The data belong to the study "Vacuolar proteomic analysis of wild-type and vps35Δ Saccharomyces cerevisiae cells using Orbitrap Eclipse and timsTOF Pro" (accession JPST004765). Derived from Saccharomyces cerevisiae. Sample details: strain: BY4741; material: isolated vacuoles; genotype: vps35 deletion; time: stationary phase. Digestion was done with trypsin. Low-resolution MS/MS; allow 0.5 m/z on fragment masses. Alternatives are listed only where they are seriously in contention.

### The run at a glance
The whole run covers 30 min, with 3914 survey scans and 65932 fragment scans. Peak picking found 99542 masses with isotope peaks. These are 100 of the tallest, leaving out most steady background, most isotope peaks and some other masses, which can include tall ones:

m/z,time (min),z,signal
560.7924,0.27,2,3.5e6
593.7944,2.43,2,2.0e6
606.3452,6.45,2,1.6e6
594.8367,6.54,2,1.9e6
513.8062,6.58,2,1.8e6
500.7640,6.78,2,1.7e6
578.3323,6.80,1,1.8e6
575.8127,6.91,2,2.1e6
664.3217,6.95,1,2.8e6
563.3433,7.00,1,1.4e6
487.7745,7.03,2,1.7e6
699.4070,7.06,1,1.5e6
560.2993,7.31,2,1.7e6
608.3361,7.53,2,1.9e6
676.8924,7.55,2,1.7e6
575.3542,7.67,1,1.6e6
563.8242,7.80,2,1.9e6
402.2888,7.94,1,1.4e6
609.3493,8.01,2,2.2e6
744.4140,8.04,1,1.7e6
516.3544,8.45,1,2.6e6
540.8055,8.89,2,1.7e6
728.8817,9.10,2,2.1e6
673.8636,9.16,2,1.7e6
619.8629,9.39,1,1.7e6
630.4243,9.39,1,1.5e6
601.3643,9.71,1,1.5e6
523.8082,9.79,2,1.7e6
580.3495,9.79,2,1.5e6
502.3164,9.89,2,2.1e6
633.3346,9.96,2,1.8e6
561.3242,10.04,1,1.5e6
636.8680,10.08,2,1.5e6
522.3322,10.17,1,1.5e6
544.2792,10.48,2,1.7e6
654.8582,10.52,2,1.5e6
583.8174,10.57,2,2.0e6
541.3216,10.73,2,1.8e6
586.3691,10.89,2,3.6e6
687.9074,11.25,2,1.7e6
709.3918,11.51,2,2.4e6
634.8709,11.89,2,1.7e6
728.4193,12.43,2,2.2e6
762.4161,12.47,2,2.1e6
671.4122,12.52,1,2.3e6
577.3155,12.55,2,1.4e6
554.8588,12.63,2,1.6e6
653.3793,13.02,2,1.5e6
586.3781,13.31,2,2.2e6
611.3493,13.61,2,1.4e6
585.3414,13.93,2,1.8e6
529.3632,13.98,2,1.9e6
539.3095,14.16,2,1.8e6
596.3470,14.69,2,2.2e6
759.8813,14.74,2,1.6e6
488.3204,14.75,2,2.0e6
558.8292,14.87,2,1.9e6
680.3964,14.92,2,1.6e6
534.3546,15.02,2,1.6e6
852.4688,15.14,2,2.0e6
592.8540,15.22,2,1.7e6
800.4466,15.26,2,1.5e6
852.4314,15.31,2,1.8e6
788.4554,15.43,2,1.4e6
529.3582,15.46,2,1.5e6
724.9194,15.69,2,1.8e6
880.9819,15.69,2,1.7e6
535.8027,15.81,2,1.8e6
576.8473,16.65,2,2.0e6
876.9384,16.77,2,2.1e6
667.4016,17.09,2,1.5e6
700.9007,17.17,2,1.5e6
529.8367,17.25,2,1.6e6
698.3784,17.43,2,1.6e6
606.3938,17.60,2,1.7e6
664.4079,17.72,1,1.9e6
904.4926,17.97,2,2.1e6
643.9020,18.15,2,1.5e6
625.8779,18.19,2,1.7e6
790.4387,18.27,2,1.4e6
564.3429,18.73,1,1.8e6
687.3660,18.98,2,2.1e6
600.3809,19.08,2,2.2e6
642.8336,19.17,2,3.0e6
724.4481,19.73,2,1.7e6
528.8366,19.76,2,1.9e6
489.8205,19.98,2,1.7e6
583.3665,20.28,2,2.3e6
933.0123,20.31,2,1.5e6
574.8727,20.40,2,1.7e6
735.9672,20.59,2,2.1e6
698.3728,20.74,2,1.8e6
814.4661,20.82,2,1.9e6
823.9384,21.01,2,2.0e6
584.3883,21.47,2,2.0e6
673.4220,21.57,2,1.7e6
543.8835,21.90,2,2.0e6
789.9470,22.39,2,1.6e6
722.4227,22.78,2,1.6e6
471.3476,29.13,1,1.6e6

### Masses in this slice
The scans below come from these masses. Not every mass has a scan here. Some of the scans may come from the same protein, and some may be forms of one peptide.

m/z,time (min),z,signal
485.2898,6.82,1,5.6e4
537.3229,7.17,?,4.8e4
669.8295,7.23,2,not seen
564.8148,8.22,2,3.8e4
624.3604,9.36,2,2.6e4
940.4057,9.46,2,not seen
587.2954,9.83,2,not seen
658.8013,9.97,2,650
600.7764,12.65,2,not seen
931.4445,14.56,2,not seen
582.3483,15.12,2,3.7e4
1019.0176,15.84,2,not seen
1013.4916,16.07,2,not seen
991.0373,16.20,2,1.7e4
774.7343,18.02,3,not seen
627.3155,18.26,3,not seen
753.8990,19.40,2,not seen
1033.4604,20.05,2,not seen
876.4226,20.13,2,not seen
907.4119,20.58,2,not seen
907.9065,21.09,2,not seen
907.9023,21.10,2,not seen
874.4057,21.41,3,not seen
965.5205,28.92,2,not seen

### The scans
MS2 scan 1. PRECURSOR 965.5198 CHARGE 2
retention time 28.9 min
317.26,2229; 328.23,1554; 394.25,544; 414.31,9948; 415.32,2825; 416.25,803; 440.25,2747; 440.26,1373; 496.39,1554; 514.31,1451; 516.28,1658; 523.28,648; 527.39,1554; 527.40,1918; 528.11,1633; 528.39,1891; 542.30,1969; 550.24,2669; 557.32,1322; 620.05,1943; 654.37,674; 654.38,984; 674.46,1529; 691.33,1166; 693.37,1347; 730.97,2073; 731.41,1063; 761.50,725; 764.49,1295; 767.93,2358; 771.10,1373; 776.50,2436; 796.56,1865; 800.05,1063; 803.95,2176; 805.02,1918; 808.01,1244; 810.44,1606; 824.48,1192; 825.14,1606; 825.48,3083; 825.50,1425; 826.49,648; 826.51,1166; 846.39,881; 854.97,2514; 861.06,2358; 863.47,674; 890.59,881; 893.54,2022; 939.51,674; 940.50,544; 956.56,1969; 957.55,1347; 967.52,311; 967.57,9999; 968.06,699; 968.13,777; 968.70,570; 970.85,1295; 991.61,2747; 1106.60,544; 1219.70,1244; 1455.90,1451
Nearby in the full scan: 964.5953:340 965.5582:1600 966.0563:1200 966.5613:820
Fragment assignments:
ion	m/z
y3	317.26
y4	414.31
y4+i	415.32
b5	440.25
y9^2	496.39
b6-H2O	523.28
y5	527.40
b7	654.38
y6	674.46
b8-H2O	693.37
y7	761.50
b9	824.48
b10	939.51
p-H2O^2	956.56
y9	991.61
y10	1106.60
y11	1219.70
Likeliest peptide: PIGGDTLGLDVMSFLPGLK
Confidence: 99%
Not ruled out: none
Protein: Tricalbin-3 (TCB3, Q03640)

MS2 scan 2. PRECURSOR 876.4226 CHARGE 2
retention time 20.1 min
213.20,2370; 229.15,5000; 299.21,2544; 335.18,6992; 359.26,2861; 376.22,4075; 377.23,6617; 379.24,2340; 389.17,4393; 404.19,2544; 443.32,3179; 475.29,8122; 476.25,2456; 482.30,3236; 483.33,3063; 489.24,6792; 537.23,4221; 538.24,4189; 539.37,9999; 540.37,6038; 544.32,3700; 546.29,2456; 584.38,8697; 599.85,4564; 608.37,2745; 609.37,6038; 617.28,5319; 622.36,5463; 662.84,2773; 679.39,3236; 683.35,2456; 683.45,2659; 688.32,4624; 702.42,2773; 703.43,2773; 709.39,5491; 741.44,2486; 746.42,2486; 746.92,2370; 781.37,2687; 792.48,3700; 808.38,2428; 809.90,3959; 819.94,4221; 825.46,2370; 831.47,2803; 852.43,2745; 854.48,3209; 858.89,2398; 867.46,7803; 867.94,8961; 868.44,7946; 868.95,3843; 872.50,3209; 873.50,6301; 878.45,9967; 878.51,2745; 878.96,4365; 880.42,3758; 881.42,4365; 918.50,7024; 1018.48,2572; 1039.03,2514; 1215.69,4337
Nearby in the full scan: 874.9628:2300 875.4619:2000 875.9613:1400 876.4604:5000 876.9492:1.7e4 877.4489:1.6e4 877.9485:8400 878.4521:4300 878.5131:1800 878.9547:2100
Fragment assignments:
ion	m/z
b3	335.18
y3-NH3	359.26
y3	376.22
b4-H2O	404.19
y4	475.29
y4+i	476.25
b5	537.23
y10^2	608.37
b6-NH3	617.28
y5	622.36
y12^2	709.39
b7	781.37
a8	852.43
p-H2O^2	867.46
y7	872.50
b8	880.42
y10	1215.69
Likeliest peptide: NGYSDPFVHIFVNDK
Confidence: 99%
Not ruled out: none
Protein: Tricalbin-3 (TCB3, Q03640)

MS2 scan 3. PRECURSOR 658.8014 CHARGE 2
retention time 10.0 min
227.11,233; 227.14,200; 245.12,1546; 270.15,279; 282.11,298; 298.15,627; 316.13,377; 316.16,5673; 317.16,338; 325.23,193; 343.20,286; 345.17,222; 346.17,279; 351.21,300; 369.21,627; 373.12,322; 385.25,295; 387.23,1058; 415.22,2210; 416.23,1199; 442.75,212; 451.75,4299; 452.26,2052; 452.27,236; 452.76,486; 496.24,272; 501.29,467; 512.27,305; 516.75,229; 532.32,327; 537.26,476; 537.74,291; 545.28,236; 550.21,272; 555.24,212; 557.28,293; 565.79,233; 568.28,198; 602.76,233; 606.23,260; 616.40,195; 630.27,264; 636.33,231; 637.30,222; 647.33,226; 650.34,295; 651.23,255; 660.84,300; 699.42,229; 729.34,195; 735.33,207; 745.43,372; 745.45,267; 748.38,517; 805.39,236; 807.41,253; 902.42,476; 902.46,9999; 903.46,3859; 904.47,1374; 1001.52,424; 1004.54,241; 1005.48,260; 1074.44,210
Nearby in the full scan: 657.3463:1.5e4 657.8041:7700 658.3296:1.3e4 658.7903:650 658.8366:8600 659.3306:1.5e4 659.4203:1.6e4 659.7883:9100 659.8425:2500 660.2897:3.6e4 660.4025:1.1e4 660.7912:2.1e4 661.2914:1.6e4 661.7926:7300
Fragment assignments:
ion	m/z
b2-H2O	227.11
b2	245.12
b3-H2O	298.15
b3	316.16
y3-H2O	385.25
a4	387.23
b4	415.22
y8^2	451.75
y9^2	501.29
b5	512.27
y4	532.32
y5-NH3	630.27
y5	647.33
y6	748.38
y7	805.39
y8	902.46
y8+i	903.46
y9	1001.52
Likeliest peptide: EDAVPGTDEEVR
Confidence: 99%
Not ruled out: none
Protein: Tricalbin-3 (TCB3, Q03640)

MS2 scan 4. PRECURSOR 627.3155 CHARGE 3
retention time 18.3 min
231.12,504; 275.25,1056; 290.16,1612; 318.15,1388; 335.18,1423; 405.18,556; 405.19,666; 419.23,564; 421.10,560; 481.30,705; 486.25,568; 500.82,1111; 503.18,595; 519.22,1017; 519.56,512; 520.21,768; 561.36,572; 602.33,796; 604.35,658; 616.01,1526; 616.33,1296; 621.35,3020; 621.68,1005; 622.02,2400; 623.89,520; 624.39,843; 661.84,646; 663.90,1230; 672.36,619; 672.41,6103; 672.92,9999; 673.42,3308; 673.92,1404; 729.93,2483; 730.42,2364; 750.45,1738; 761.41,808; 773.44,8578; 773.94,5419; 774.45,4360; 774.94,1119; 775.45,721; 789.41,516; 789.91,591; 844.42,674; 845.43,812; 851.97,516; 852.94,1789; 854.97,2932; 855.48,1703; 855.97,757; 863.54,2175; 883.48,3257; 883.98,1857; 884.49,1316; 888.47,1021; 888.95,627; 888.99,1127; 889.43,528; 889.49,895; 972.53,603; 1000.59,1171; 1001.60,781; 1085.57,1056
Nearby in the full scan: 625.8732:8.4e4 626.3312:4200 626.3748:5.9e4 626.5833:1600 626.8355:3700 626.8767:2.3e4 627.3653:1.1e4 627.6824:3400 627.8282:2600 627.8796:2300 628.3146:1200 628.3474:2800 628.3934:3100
Relative to scan 2, this peptide measures about 128.09 Da heavier. The peaks in common include that scan's b3. Moved by the same mass, divided by the ion's charge: that scan's y5 to 750.45 (y6 here), y7 to 1000.59 (y8 here), y10^2 to 672.41 (y11^2 here), y12^2 to 773.44 (y13^2 here).
Fragment assignments:
ion	m/z
y2	275.25
b3-NH3	318.15
b3	335.18
b4-NH3	405.19
y4-H2O	486.25
b5-H2O	519.22
b6-H2O	616.33
p-H2O^3	621.35
y10^2	623.89
y11^2	672.41
y12^2	729.93
y6	750.45
y13^2	773.44
y7-H2O	845.43
y14^2	854.97
y7	863.54
y15^2	883.48
y8	1000.59
y8+i	1001.60
Likeliest peptide: NGYSDPFVHIFVNDKK
Confidence: 99%
Not ruled out: none
Protein: Tricalbin-3 (TCB3, Q03640)

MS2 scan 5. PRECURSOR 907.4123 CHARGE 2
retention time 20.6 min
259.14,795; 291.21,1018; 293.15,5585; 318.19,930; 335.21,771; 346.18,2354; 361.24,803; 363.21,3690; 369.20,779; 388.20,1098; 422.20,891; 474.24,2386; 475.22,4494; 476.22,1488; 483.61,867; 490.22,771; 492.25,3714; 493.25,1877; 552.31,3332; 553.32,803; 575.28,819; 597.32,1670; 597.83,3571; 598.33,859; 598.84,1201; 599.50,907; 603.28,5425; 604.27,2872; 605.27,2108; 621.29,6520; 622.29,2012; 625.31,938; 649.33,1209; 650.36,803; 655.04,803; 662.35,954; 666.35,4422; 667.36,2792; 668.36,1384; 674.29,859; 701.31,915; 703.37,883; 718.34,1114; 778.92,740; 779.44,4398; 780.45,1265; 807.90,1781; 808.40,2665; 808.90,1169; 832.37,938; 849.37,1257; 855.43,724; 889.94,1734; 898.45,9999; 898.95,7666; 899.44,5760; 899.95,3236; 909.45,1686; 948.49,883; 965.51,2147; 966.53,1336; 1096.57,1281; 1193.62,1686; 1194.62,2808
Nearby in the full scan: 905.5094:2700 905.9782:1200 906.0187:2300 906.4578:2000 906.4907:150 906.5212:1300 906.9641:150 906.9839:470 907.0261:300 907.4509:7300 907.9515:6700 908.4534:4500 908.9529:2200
Fragment assignments:
ion	m/z
y3	291.21
a3	335.21
b3-NH3	346.18
b3	363.21
y4-NH3	388.20
b4-H2O	474.24
b4-NH3	475.22
b4-NH3+i	476.22
b4	492.25
y5	552.31
y5+i	553.32
y10^2	597.32
b5-H2O	603.28
b5	621.29
b5+i	622.29
y6-NH3	649.33
y6	666.35
b6-NH3	701.31
b6	718.34
y7	779.44
y7+i	780.45
y13^2	807.90
b7-NH3	832.37
b7	849.37
p-H2O^2	898.45
y8-NH3	948.49
y8	965.51
y8+i	966.53
y9	1096.57
y10	1193.62
Likeliest peptide: QAYEEPMWLNFNGSK
Confidence: 99%
Not ruled out: none
Protein: Tricalbin-3 (TCB3, Q03640)

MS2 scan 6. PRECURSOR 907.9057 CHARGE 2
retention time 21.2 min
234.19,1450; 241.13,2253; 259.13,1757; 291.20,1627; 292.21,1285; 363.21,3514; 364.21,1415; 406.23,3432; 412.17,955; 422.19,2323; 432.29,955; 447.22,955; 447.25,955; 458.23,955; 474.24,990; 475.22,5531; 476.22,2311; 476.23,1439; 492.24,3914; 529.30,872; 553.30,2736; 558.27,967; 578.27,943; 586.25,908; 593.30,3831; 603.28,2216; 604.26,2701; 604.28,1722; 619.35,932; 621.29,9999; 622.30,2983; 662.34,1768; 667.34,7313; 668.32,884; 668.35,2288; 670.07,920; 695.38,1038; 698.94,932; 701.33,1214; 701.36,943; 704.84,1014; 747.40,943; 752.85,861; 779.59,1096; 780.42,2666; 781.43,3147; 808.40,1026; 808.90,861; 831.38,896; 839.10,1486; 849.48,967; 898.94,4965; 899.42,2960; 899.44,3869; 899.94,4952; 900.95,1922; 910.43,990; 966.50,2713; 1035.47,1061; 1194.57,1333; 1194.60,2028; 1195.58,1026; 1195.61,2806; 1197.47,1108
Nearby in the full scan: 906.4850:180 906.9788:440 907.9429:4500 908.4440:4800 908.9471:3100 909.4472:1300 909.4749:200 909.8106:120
Compared with scan 5, the neutral mass is about 0.99 Da heavier. The peaks in common include that scan's b3, b4, b5, b7, y3 and y13^2.
Fragment assignments:
ion	m/z
y2	234.19
y3	291.20
b3	363.21
y4	406.23
b4-H2O	474.24
b4-NH3	475.22
b4-NH3+i	476.22
b4	492.24
y5	553.30
a5	593.30
b5-H2O	603.28
b5-NH3	604.26
b5	621.29
b5+i	622.30
y11^2	662.34
y6	667.34
y6+i	668.32
b6-NH3	701.33
y7	780.42
y13^2	808.40
b7-H2O	831.38
b7	849.48
p-H2O^2	898.94
y8	966.50
b8	1035.47
y10	1194.60
y10+i	1195.58
Likeliest peptide: QAYEEPMWLNFN[+0.9840]GSK
Confidence: 95%
Not ruled out: none
Protein: Tricalbin-3 (TCB3, Q03640)

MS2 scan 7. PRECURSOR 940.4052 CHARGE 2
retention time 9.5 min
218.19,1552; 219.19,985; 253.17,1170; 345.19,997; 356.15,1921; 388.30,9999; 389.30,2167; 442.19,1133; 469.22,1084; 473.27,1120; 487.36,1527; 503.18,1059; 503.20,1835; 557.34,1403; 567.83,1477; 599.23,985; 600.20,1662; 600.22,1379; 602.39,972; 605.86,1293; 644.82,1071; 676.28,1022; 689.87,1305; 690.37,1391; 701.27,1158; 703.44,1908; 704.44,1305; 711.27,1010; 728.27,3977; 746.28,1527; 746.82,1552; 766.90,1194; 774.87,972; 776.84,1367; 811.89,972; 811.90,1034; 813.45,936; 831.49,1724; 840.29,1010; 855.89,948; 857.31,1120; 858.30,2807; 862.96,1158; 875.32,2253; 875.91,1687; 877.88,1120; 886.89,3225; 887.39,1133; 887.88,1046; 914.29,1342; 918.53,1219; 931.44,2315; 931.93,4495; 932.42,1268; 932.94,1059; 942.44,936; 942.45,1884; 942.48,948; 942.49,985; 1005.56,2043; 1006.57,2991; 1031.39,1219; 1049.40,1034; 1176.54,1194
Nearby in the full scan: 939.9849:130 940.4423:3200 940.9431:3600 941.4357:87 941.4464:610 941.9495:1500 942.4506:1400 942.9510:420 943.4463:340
Fragment assignments:
ion	m/z
y2	218.19
b3-H2O	356.15
y4	388.30
y4+i	389.30
y5	487.36
b4	503.20
y11^2	567.83
b5-H2O	599.23
b5-NH3	600.20
y6	602.39
y7	703.44
b6-H2O	728.27
b6	746.28
y8-H2O	813.45
y8	831.49
b7-H2O	857.31
b7-NH3	858.30
b7	875.32
y16^2	875.91
y9	918.53
p-H2O^2	931.44
y10	1005.56
b9-H2O	1031.39
b9	1049.40
Likeliest peptide: EEDENEESSQTDVGIAK
Confidence: 99%
Not ruled out: none
Protein: Tricalbin-3 (TCB3, Q03640)

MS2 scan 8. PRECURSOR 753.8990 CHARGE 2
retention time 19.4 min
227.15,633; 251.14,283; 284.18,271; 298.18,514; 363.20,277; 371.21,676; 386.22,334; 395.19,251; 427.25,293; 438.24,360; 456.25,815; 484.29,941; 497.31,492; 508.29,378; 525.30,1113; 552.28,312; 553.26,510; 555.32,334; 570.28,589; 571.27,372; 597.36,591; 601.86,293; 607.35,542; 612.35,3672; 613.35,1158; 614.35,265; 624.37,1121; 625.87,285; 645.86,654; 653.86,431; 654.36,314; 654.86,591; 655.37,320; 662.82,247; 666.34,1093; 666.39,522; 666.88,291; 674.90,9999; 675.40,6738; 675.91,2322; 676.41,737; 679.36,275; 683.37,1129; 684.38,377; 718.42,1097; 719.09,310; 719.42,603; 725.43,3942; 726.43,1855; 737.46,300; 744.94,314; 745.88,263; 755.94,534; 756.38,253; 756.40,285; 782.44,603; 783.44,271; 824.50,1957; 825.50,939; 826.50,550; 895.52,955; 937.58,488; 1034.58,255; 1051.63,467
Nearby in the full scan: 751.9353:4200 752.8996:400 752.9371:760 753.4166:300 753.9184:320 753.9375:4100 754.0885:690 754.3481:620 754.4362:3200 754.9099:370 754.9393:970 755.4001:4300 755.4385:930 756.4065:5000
Fragment assignments:
ion	m/z
y2	284.18
y7^2	363.20
y3	371.21
b5-H2O	438.24
b5	456.25
y4	484.29
b6-H2O	552.28
b6-NH3	553.26
y5	555.32
b6	570.28
y6	612.35
y6+i	613.35
a7	655.37
b7-NH3	666.34
y13^2	674.90
b7	683.37
b7+i	684.38
y14^2	718.42
y7	725.43
y7+i	726.43
p-H2O^2	744.94
b8	782.44
b8+i	783.44
y8	824.50
y8+i	825.50
b9	895.52
y9	937.58
y10-NH3	1034.58
y10	1051.63
Likeliest peptide: ASPEANLVLGAISHQ
Confidence: 99%
Not ruled out: none
Protein: Tricalbin-3 (TCB3, Q03640)

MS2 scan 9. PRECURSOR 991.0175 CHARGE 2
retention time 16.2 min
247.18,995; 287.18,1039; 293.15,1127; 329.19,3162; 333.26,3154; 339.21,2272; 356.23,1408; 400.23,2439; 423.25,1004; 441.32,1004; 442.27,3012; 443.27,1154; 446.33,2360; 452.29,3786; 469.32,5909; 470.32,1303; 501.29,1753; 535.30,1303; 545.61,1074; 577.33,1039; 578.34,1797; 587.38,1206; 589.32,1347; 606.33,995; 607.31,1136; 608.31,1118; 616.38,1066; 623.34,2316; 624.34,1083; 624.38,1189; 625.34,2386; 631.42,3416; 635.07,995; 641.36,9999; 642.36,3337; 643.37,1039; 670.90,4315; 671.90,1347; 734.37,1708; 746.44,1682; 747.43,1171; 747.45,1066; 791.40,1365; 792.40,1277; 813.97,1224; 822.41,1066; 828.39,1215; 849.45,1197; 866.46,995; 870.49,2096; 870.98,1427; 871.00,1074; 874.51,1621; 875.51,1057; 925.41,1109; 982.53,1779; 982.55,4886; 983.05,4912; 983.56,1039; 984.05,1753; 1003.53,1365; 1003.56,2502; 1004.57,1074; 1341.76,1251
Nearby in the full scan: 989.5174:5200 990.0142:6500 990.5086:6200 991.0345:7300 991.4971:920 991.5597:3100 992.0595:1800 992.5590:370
Fragment assignments:
ion	m/z
y3	333.26
b3-NH3	339.21
b3	356.23
a4	441.32
y4	446.33
b4-NH3	452.29
b4	469.32
b4+i	470.32
b6-H2O	623.34
y6	631.42
b6	641.36
b6+i	642.36
y12^2	670.90
y7	746.44
b8-NH3	849.45
b8	866.46
y16^2	870.49
y8	874.51
y8+i	875.51
Likeliest peptide: QINLGDPQIQQDGQISVK
Confidence: 99%
Not ruled out: none
Protein: Tricalbin-3 (TCB3, Q03640)

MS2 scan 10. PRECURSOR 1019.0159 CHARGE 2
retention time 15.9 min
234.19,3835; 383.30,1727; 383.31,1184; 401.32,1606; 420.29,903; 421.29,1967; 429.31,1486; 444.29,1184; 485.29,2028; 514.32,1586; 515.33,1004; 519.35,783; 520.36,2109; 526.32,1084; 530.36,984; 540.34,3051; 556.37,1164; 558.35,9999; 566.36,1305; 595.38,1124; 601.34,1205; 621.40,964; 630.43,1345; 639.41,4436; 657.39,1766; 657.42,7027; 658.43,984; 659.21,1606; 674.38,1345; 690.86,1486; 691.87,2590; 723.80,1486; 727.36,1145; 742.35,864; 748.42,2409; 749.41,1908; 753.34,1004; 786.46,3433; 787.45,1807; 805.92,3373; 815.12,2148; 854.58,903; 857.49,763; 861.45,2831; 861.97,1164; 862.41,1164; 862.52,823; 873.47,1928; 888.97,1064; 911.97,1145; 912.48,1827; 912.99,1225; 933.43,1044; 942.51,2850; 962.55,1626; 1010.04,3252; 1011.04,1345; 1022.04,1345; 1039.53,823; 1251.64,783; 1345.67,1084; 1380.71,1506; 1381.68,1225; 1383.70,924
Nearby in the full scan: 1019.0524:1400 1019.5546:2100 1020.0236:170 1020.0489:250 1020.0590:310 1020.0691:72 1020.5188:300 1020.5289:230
Fragment assignments:
ion	m/z
y2	234.19
a4	401.32
y3	420.29
b4	429.31
y4	519.35
a5	530.36
b5-H2O	540.34
b5	558.35
b6-H2O	639.41
b6	657.42
b6+i	658.43
y12^2	690.86
y6	748.42
b7	786.46
b7+i	787.45
y7	861.45
b8	873.47
y16^2	911.97
b9-H2O	942.51
y8	962.55
p-H2O^2	1010.04
y11	1251.64
y12	1380.71
y12+i	1381.68
Likeliest peptide: TITLEVESSDTIDNVK[+58.0055]SK
Confidence: 75%
Not ruled out: none
Protein: Ubiquitin-ribosomal protein eS31 fusion protein (RPS31, P05759) (or a close relative), if the peptide is right

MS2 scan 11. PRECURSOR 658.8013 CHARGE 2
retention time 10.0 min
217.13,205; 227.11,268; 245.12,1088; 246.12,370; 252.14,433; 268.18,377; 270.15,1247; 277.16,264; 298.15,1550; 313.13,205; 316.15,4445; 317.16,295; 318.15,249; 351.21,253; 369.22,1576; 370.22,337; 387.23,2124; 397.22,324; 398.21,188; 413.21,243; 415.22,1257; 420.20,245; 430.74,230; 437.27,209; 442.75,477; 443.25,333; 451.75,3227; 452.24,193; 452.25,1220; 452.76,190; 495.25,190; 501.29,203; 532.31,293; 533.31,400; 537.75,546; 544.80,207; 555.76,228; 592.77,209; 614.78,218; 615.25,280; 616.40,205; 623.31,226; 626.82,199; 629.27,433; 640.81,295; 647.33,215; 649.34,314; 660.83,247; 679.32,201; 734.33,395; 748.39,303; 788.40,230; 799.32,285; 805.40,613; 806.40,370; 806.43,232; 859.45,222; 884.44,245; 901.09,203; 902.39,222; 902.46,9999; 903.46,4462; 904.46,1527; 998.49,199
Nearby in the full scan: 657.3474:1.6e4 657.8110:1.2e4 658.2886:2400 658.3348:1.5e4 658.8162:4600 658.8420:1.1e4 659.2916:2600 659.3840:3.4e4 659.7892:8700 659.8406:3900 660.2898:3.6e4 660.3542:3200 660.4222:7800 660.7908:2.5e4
Same precursor as scan 3 and at about the same time. Shared peaks include that scan's b4, y4, y5, y6, y7, y8, y8^2 and y9^2.
Fragment assignments:
ion	m/z
a2	217.13
b2-H2O	227.11
b2	245.12
b3-H2O	298.15
b3	316.15
a4	387.23
b4-H2O	397.22
b4	415.22
y8^2	451.75
y9^2	501.29
y4	532.31
y5-H2O	629.27
y5	647.33
y6	748.39
y7-NH3	788.40
y7	805.40
y7+i	806.40
y8-H2O	884.44
y8	902.46
y8+i	903.46
Likeliest peptide: EDAVPGTDEEVR
Confidence: 99%
Not ruled out: none
Protein: Tricalbin-3 (TCB3, Q03640)

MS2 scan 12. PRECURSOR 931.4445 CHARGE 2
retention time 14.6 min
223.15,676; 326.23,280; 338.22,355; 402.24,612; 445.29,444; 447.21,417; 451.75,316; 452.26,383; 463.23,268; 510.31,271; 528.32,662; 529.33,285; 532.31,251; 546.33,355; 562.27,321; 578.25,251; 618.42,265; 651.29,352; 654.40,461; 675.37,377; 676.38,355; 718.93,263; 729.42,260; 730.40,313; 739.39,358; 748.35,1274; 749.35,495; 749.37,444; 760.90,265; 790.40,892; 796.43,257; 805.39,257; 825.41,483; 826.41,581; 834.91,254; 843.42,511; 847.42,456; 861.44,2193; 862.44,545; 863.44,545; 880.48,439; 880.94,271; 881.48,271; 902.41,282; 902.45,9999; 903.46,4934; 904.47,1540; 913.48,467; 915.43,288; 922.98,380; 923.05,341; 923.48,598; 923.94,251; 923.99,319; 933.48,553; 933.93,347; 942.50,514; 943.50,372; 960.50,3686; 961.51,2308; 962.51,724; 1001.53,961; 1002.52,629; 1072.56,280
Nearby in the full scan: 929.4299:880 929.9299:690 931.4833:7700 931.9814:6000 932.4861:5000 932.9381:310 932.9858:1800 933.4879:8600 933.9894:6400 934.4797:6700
Against scan 3, the neutral mass is about 545.29 Da heavier. The peaks in common include scan 3's y4, y6, y7, y8, y8^2 and y9. Moved by the same mass: that scan's b2 to 790.40 (b7 here), b3 to 861.44 (b8 here), b4 to 960.50 (b9 here).
Fragment assignments:
ion	m/z
b3-H2O	326.23
b4	445.29
y8^2	451.75
b5-H2O	528.32
b5-H2O+i	529.33
y4	532.31
b5	546.33
b6	675.37
y6-H2O	730.40
y6	748.35
y6+i	749.35
b7	790.40
y7	805.39
y15^2	825.41
b8-H2O	843.42
b8	861.44
b8+i	862.44
y8	902.45
y8+i	903.46
b9-H2O	942.50
b9-H2O+i	943.50
b9	960.50
b9+i	961.51
y9	1001.53
y9+i	1002.52
y10	1072.56
Likeliest peptide: IVMTTEDAVPGTDEEVR
Confidence: 99%
Not ruled out: none
Protein: Tricalbin-3 (TCB3, Q03640)

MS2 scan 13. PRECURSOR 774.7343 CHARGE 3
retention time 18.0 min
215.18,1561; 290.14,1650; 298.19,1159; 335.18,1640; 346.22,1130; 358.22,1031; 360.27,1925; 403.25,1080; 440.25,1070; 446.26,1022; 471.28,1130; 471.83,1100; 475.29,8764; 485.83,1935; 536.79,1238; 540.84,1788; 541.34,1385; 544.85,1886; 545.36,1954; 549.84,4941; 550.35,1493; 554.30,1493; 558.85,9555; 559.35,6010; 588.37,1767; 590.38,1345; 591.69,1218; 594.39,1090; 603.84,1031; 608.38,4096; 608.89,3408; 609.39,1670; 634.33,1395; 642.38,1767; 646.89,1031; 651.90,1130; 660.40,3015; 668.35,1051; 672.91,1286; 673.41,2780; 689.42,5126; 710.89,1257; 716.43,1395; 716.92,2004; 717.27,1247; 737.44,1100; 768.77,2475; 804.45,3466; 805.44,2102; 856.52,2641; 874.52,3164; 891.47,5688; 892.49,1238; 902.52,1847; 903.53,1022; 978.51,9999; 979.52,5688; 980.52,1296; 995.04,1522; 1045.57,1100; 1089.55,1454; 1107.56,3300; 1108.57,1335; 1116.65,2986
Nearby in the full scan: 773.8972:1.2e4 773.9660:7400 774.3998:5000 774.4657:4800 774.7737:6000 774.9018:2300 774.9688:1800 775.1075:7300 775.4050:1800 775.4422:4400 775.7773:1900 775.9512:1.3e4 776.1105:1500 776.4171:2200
Fragment assignments:
ion	m/z
b2	215.18
b3-H2O	298.19
y3	360.27
y8^2	446.26
y4	475.29
b5-H2O	541.34
b10-H2O^2	549.84
y10^2	554.30
b10^2	558.85
b5	559.35
y5	588.37
y11^2	603.84
b11^2	608.38
b6-H2O	642.38
b6	660.40
y12^2	668.35
b12^2	672.91
y6	689.42
p-H2O^3	768.77
y7	804.45
y7+i	805.44
b8-H2O	856.52
b8	874.52
y8	891.47
y8+i	892.49
y9	978.51
y9+i	979.52
y10-H2O	1089.55
y10	1107.56
y10+i	1108.57
b10	1116.65
Likeliest peptide: TLTGK[+58.0055]TITLEVESSDTIDNVK
Confidence: 70%
Not ruled out: none
Protein: Ubiquitin-ribosomal protein eS31 fusion protein (RPS31, P05759) (or a close relative), if the peptide is right

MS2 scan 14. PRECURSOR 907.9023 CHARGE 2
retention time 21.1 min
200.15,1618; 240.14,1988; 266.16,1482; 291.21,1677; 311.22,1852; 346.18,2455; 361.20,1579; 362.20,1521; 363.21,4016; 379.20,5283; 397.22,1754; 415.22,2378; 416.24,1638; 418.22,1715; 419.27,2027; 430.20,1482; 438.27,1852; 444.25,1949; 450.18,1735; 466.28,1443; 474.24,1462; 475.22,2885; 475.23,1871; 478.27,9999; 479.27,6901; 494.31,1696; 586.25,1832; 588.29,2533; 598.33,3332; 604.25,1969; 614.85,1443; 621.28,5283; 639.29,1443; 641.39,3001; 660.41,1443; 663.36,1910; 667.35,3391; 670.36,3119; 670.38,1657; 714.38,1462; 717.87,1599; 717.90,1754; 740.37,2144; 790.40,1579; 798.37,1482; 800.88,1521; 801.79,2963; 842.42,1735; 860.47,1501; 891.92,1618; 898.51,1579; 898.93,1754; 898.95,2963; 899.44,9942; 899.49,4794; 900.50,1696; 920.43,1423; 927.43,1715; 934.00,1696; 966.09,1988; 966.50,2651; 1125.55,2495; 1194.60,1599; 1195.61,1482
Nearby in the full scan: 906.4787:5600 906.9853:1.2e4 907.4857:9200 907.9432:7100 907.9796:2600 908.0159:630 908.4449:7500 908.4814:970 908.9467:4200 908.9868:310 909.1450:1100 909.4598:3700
Same precursor as scan 6 and at about the same time. Shared peaks include that scan's b3, b5, y3, y6, y8 and y10.
Fragment assignments:
ion	m/z
b2	200.15
y3	291.21
b3-NH3	346.18
b3	363.21
b4-H2O	474.24
b4-NH3	475.22
b5-NH3	604.25
b5	621.28
y6	667.35
p-H2O^2	898.95
y8	966.50
y10	1194.60
y10+i	1195.61
Likeliest peptide: QAYEEPMWLNFN[+0.9840]GSK
Confidence: 85%
Not ruled out: QAYEEPMWLN[+0.9840]FNGSK - 15%
Protein: Tricalbin-3 (TCB3, Q03640)

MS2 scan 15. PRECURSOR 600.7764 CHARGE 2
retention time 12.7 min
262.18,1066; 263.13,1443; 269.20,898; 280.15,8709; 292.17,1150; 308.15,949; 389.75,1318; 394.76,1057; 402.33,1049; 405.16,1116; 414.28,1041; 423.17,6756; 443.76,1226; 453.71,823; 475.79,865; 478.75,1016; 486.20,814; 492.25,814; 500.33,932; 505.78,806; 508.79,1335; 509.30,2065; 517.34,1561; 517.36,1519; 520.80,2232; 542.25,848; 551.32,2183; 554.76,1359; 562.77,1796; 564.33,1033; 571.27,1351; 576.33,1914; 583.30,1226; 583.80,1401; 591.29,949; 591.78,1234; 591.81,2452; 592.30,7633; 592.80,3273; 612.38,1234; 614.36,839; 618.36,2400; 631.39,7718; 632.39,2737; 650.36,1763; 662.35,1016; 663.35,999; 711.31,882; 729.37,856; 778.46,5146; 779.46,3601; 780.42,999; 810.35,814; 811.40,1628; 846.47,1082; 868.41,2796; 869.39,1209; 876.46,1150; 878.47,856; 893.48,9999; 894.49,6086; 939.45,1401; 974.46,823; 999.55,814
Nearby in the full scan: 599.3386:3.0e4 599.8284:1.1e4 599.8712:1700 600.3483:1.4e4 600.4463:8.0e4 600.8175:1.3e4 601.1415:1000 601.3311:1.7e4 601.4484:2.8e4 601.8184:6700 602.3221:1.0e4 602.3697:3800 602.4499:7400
Fragment assignments:
ion	m/z
a2	280.15
b2	308.15
y6^2	389.75
y3	402.33
b3-H2O	405.16
b3	423.17
y4-NH3	500.33
y4	517.34
y8^2	520.80
p-H2O^2	591.81
y5-NH3	614.36
y5	631.39
y5+i	632.39
y6	778.46
y7-NH3	876.46
y7	893.48
y7+i	894.49
Likeliest peptide: C[+57.0215]FDFNDVRK
Confidence: 99%
Not ruled out: none
Protein: Tricalbin-3 (TCB3, Q03640)

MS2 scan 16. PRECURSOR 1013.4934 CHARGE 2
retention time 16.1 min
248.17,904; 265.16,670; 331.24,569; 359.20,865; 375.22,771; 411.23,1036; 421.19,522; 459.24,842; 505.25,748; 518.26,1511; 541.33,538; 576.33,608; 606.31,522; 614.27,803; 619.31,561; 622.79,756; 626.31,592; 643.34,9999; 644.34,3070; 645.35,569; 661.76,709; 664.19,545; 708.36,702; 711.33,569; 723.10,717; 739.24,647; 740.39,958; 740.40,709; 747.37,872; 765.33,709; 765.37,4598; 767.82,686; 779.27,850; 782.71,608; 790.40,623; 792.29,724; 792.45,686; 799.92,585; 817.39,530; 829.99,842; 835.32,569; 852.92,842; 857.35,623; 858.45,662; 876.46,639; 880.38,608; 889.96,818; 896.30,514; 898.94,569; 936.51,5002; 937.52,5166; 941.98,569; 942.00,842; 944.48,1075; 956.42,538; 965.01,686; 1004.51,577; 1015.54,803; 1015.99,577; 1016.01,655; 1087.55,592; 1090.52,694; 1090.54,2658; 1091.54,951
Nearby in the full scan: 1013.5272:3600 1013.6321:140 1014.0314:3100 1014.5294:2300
Fragment assignments:
ion	m/z
y2	248.17
a3	331.24
b3	359.20
y3	411.23
b6-NH3	626.31
b6	643.34
b6+i	644.34
b7	740.39
y6-H2O	747.37
y6	765.37
b16^2	889.96
b9	936.51
p-H2O^2	1004.51
b10-H2O	1015.54
y9	1090.54
y9+i	1091.54
Likeliest peptide: DKN[+0.9840]GQVPPVPEVPQEYTQ
Confidence: 40%
Not ruled out: none
Protein: Tricalbin-3 (TCB3, Q03640), if the peptide is right

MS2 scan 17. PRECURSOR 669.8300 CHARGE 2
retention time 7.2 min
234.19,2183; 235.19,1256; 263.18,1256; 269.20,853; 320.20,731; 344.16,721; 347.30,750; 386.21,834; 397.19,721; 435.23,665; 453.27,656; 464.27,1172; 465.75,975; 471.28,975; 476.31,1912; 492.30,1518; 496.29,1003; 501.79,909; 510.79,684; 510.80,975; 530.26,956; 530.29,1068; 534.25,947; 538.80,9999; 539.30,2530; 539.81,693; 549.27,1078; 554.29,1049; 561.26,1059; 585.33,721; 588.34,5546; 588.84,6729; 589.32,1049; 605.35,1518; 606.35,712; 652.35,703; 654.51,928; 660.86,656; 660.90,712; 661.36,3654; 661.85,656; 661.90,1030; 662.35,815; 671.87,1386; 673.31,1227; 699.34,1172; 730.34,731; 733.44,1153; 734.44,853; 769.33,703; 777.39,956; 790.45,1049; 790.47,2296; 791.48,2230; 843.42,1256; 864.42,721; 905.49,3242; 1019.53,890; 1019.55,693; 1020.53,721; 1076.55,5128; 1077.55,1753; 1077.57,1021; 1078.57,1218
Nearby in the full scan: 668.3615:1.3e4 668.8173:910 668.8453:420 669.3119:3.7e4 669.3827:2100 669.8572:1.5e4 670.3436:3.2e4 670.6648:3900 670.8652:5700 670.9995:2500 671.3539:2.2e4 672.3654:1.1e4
Fragment assignments:
ion	m/z
y2	234.19
b2	263.18
b3	320.20
y3	347.30
y8^2	453.27
y4	476.31
y10^2	538.80
b5	549.27
y5	605.35
p-H2O^2	660.90
y6	733.44
y7	790.47
y8	905.49
y9	1019.53
y10	1076.55
y10+i	1077.55
Likeliest peptide: YVGNN[+0.9840]GKEEISK
Confidence: 90%
Not ruled out: none
Protein: Tricalbin-3 (TCB3, Q03640)

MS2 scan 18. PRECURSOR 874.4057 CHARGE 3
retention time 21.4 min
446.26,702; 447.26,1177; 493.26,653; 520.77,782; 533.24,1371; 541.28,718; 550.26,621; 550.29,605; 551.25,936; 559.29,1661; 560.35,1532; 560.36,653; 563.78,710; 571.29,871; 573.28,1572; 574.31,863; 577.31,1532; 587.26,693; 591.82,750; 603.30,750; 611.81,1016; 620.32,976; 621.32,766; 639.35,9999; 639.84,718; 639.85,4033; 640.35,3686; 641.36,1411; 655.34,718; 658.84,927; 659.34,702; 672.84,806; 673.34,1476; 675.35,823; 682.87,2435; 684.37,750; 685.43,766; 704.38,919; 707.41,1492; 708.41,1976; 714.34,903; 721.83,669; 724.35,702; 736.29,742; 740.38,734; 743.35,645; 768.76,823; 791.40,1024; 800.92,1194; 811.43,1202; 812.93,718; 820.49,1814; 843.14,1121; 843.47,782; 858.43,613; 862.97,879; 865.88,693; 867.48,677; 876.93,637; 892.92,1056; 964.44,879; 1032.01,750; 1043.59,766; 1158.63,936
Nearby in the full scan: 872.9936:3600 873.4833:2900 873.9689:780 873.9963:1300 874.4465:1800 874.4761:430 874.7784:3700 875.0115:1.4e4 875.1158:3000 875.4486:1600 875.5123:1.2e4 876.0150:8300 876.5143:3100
Fragment assignments:
ion	m/z
y4	447.26
b4	493.26
b12-H2O^2	620.32
y11^2	639.35
b13^2	672.84
y12^2	682.87
y6	707.41
y15^2	811.43
y7	820.49
Likeliest peptide: YLDTTSSMTGSLSPC[+57.0215]AELFIDGQK
Confidence: 90%
Not ruled out: none
Protein: Tricalbin-3 (TCB3, Q03640)

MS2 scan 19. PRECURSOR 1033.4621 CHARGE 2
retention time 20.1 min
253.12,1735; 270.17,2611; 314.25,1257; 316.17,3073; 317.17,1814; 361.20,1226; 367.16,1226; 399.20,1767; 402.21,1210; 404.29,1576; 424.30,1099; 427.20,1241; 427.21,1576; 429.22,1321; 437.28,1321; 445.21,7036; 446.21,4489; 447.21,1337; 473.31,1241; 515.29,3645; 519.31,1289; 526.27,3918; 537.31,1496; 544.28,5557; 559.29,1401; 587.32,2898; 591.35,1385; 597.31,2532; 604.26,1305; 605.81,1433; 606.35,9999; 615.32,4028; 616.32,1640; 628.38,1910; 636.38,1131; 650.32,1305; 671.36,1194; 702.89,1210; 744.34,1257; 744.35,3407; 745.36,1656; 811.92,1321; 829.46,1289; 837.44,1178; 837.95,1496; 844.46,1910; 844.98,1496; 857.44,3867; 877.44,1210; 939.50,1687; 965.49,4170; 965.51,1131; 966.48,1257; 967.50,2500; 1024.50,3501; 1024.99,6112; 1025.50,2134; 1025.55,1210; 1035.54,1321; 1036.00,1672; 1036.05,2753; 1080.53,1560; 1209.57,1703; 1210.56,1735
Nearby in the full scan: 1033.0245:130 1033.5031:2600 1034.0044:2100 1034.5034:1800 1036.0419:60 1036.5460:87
Fragment assignments:
ion	m/z
b2	316.17
y3	404.29
b3-H2O	427.21
b3	445.21
y4	519.31
b4-H2O	526.27
b4	544.28
a5	587.32
b5-H2O	597.31
y5	606.35
b5	615.32
b5+i	616.32
b6	744.35
b6+i	745.36
a7	829.46
b7	857.44
y8	965.49
p-H2O^2	1024.50
y9	1080.53
y10	1209.57
Likeliest peptide: EWEVAEIEDPFDSDEKK
Confidence: 99%
Not ruled out: none
Protein: Tricalbin-3 (TCB3, Q03640)

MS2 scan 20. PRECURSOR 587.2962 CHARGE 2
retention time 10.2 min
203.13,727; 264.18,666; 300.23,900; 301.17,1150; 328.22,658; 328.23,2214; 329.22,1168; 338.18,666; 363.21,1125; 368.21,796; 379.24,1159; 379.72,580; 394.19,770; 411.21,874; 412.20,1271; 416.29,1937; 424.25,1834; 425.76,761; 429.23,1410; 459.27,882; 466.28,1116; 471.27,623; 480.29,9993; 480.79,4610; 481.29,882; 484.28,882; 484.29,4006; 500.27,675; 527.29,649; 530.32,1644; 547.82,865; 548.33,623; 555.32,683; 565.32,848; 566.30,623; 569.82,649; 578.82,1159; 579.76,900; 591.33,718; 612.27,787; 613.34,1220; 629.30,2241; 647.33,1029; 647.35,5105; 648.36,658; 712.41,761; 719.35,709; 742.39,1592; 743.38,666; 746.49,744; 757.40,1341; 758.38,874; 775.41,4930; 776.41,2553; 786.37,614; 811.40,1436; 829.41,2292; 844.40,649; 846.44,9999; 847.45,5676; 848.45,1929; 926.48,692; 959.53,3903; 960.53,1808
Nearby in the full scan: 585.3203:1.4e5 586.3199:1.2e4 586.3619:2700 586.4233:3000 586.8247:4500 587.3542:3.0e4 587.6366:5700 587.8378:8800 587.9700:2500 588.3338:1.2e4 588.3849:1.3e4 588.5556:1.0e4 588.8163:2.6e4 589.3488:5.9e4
Fragment assignments:
ion	m/z
a3	300.23
b3	328.23
y4-H2O	466.28
y8^2	480.29
y4	484.29
b5	527.29
y5-H2O	629.30
y5	647.35
y5+i	648.36
y6-H2O	757.40
y6	775.41
y6+i	776.41
y7-NH3	829.41
y7	846.44
y7+i	847.45
y8	959.53
y8+i	960.53
Likeliest peptide: DVLAQYHEAK
Confidence: 99%
Not ruled out: none
Protein: Transcription regulatory protein SNF6 (SNF6, P18888)

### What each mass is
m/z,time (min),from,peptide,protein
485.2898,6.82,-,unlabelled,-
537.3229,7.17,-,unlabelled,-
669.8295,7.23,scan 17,YVGNN[+0.9840]GKEEISK,TCB3
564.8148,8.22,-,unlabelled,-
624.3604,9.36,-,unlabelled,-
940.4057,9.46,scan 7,EEDENEESSQTDVGIAK,TCB3
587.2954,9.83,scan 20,DVLAQYHEAK,SNF6
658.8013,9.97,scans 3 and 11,EDAVPGTDEEVR,TCB3
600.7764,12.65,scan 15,C[+57.0215]FDFNDVRK,TCB3
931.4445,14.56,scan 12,IVMTTEDAVPGTDEEVR,TCB3
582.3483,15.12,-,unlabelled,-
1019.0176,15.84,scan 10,TITLEVESSDTIDNVK[+58.0055]SK (uncertain),"RPS31 (or a close relative), if the peptide is right"
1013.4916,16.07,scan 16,DKN[+0.9840]GQVPPVPEVPQEYTQ (only a guess),"TCB3, if the peptide is right"
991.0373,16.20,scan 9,QINLGDPQIQQDGQISVK,TCB3
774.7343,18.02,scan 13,TLTGK[+58.0055]TITLEVESSDTIDNVK (uncertain),"RPS31 (or a close relative), if the peptide is right"
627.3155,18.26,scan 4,NGYSDPFVHIFVNDKK,TCB3
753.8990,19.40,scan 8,ASPEANLVLGAISHQ,TCB3
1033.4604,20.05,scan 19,EWEVAEIEDPFDSDEKK,TCB3
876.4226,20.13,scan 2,NGYSDPFVHIFVNDK,TCB3
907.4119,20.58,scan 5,QAYEEPMWLNFNGSK,TCB3
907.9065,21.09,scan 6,QAYEEPMWLNFN[+0.9840]GSK,TCB3
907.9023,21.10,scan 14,QAYEEPMWLNFN[+0.9840]GSK (site uncertain),TCB3
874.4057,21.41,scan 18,YLDTTSSMTGSLSPC[+57.0215]AELFIDGQK,TCB3
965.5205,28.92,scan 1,PIGGDTLGLDVMSFLPGLK,TCB3

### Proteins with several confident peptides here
- Scans 1, 2, 3, 4, 5, 6, 7, 8, 9, 11, 12, 14, 15, 17, 18 and 19: 13 peptides of Tricalbin-3 (TCB3, Q03640). These scans cover residues 435-453, 517-533, 564-572, 650-666, 674-697, 897-908, 975-991, 1096-1110, 1152-1167, 1470-1484 and 1496-1513 of its 1545 residues. Scan 16 may belong here too.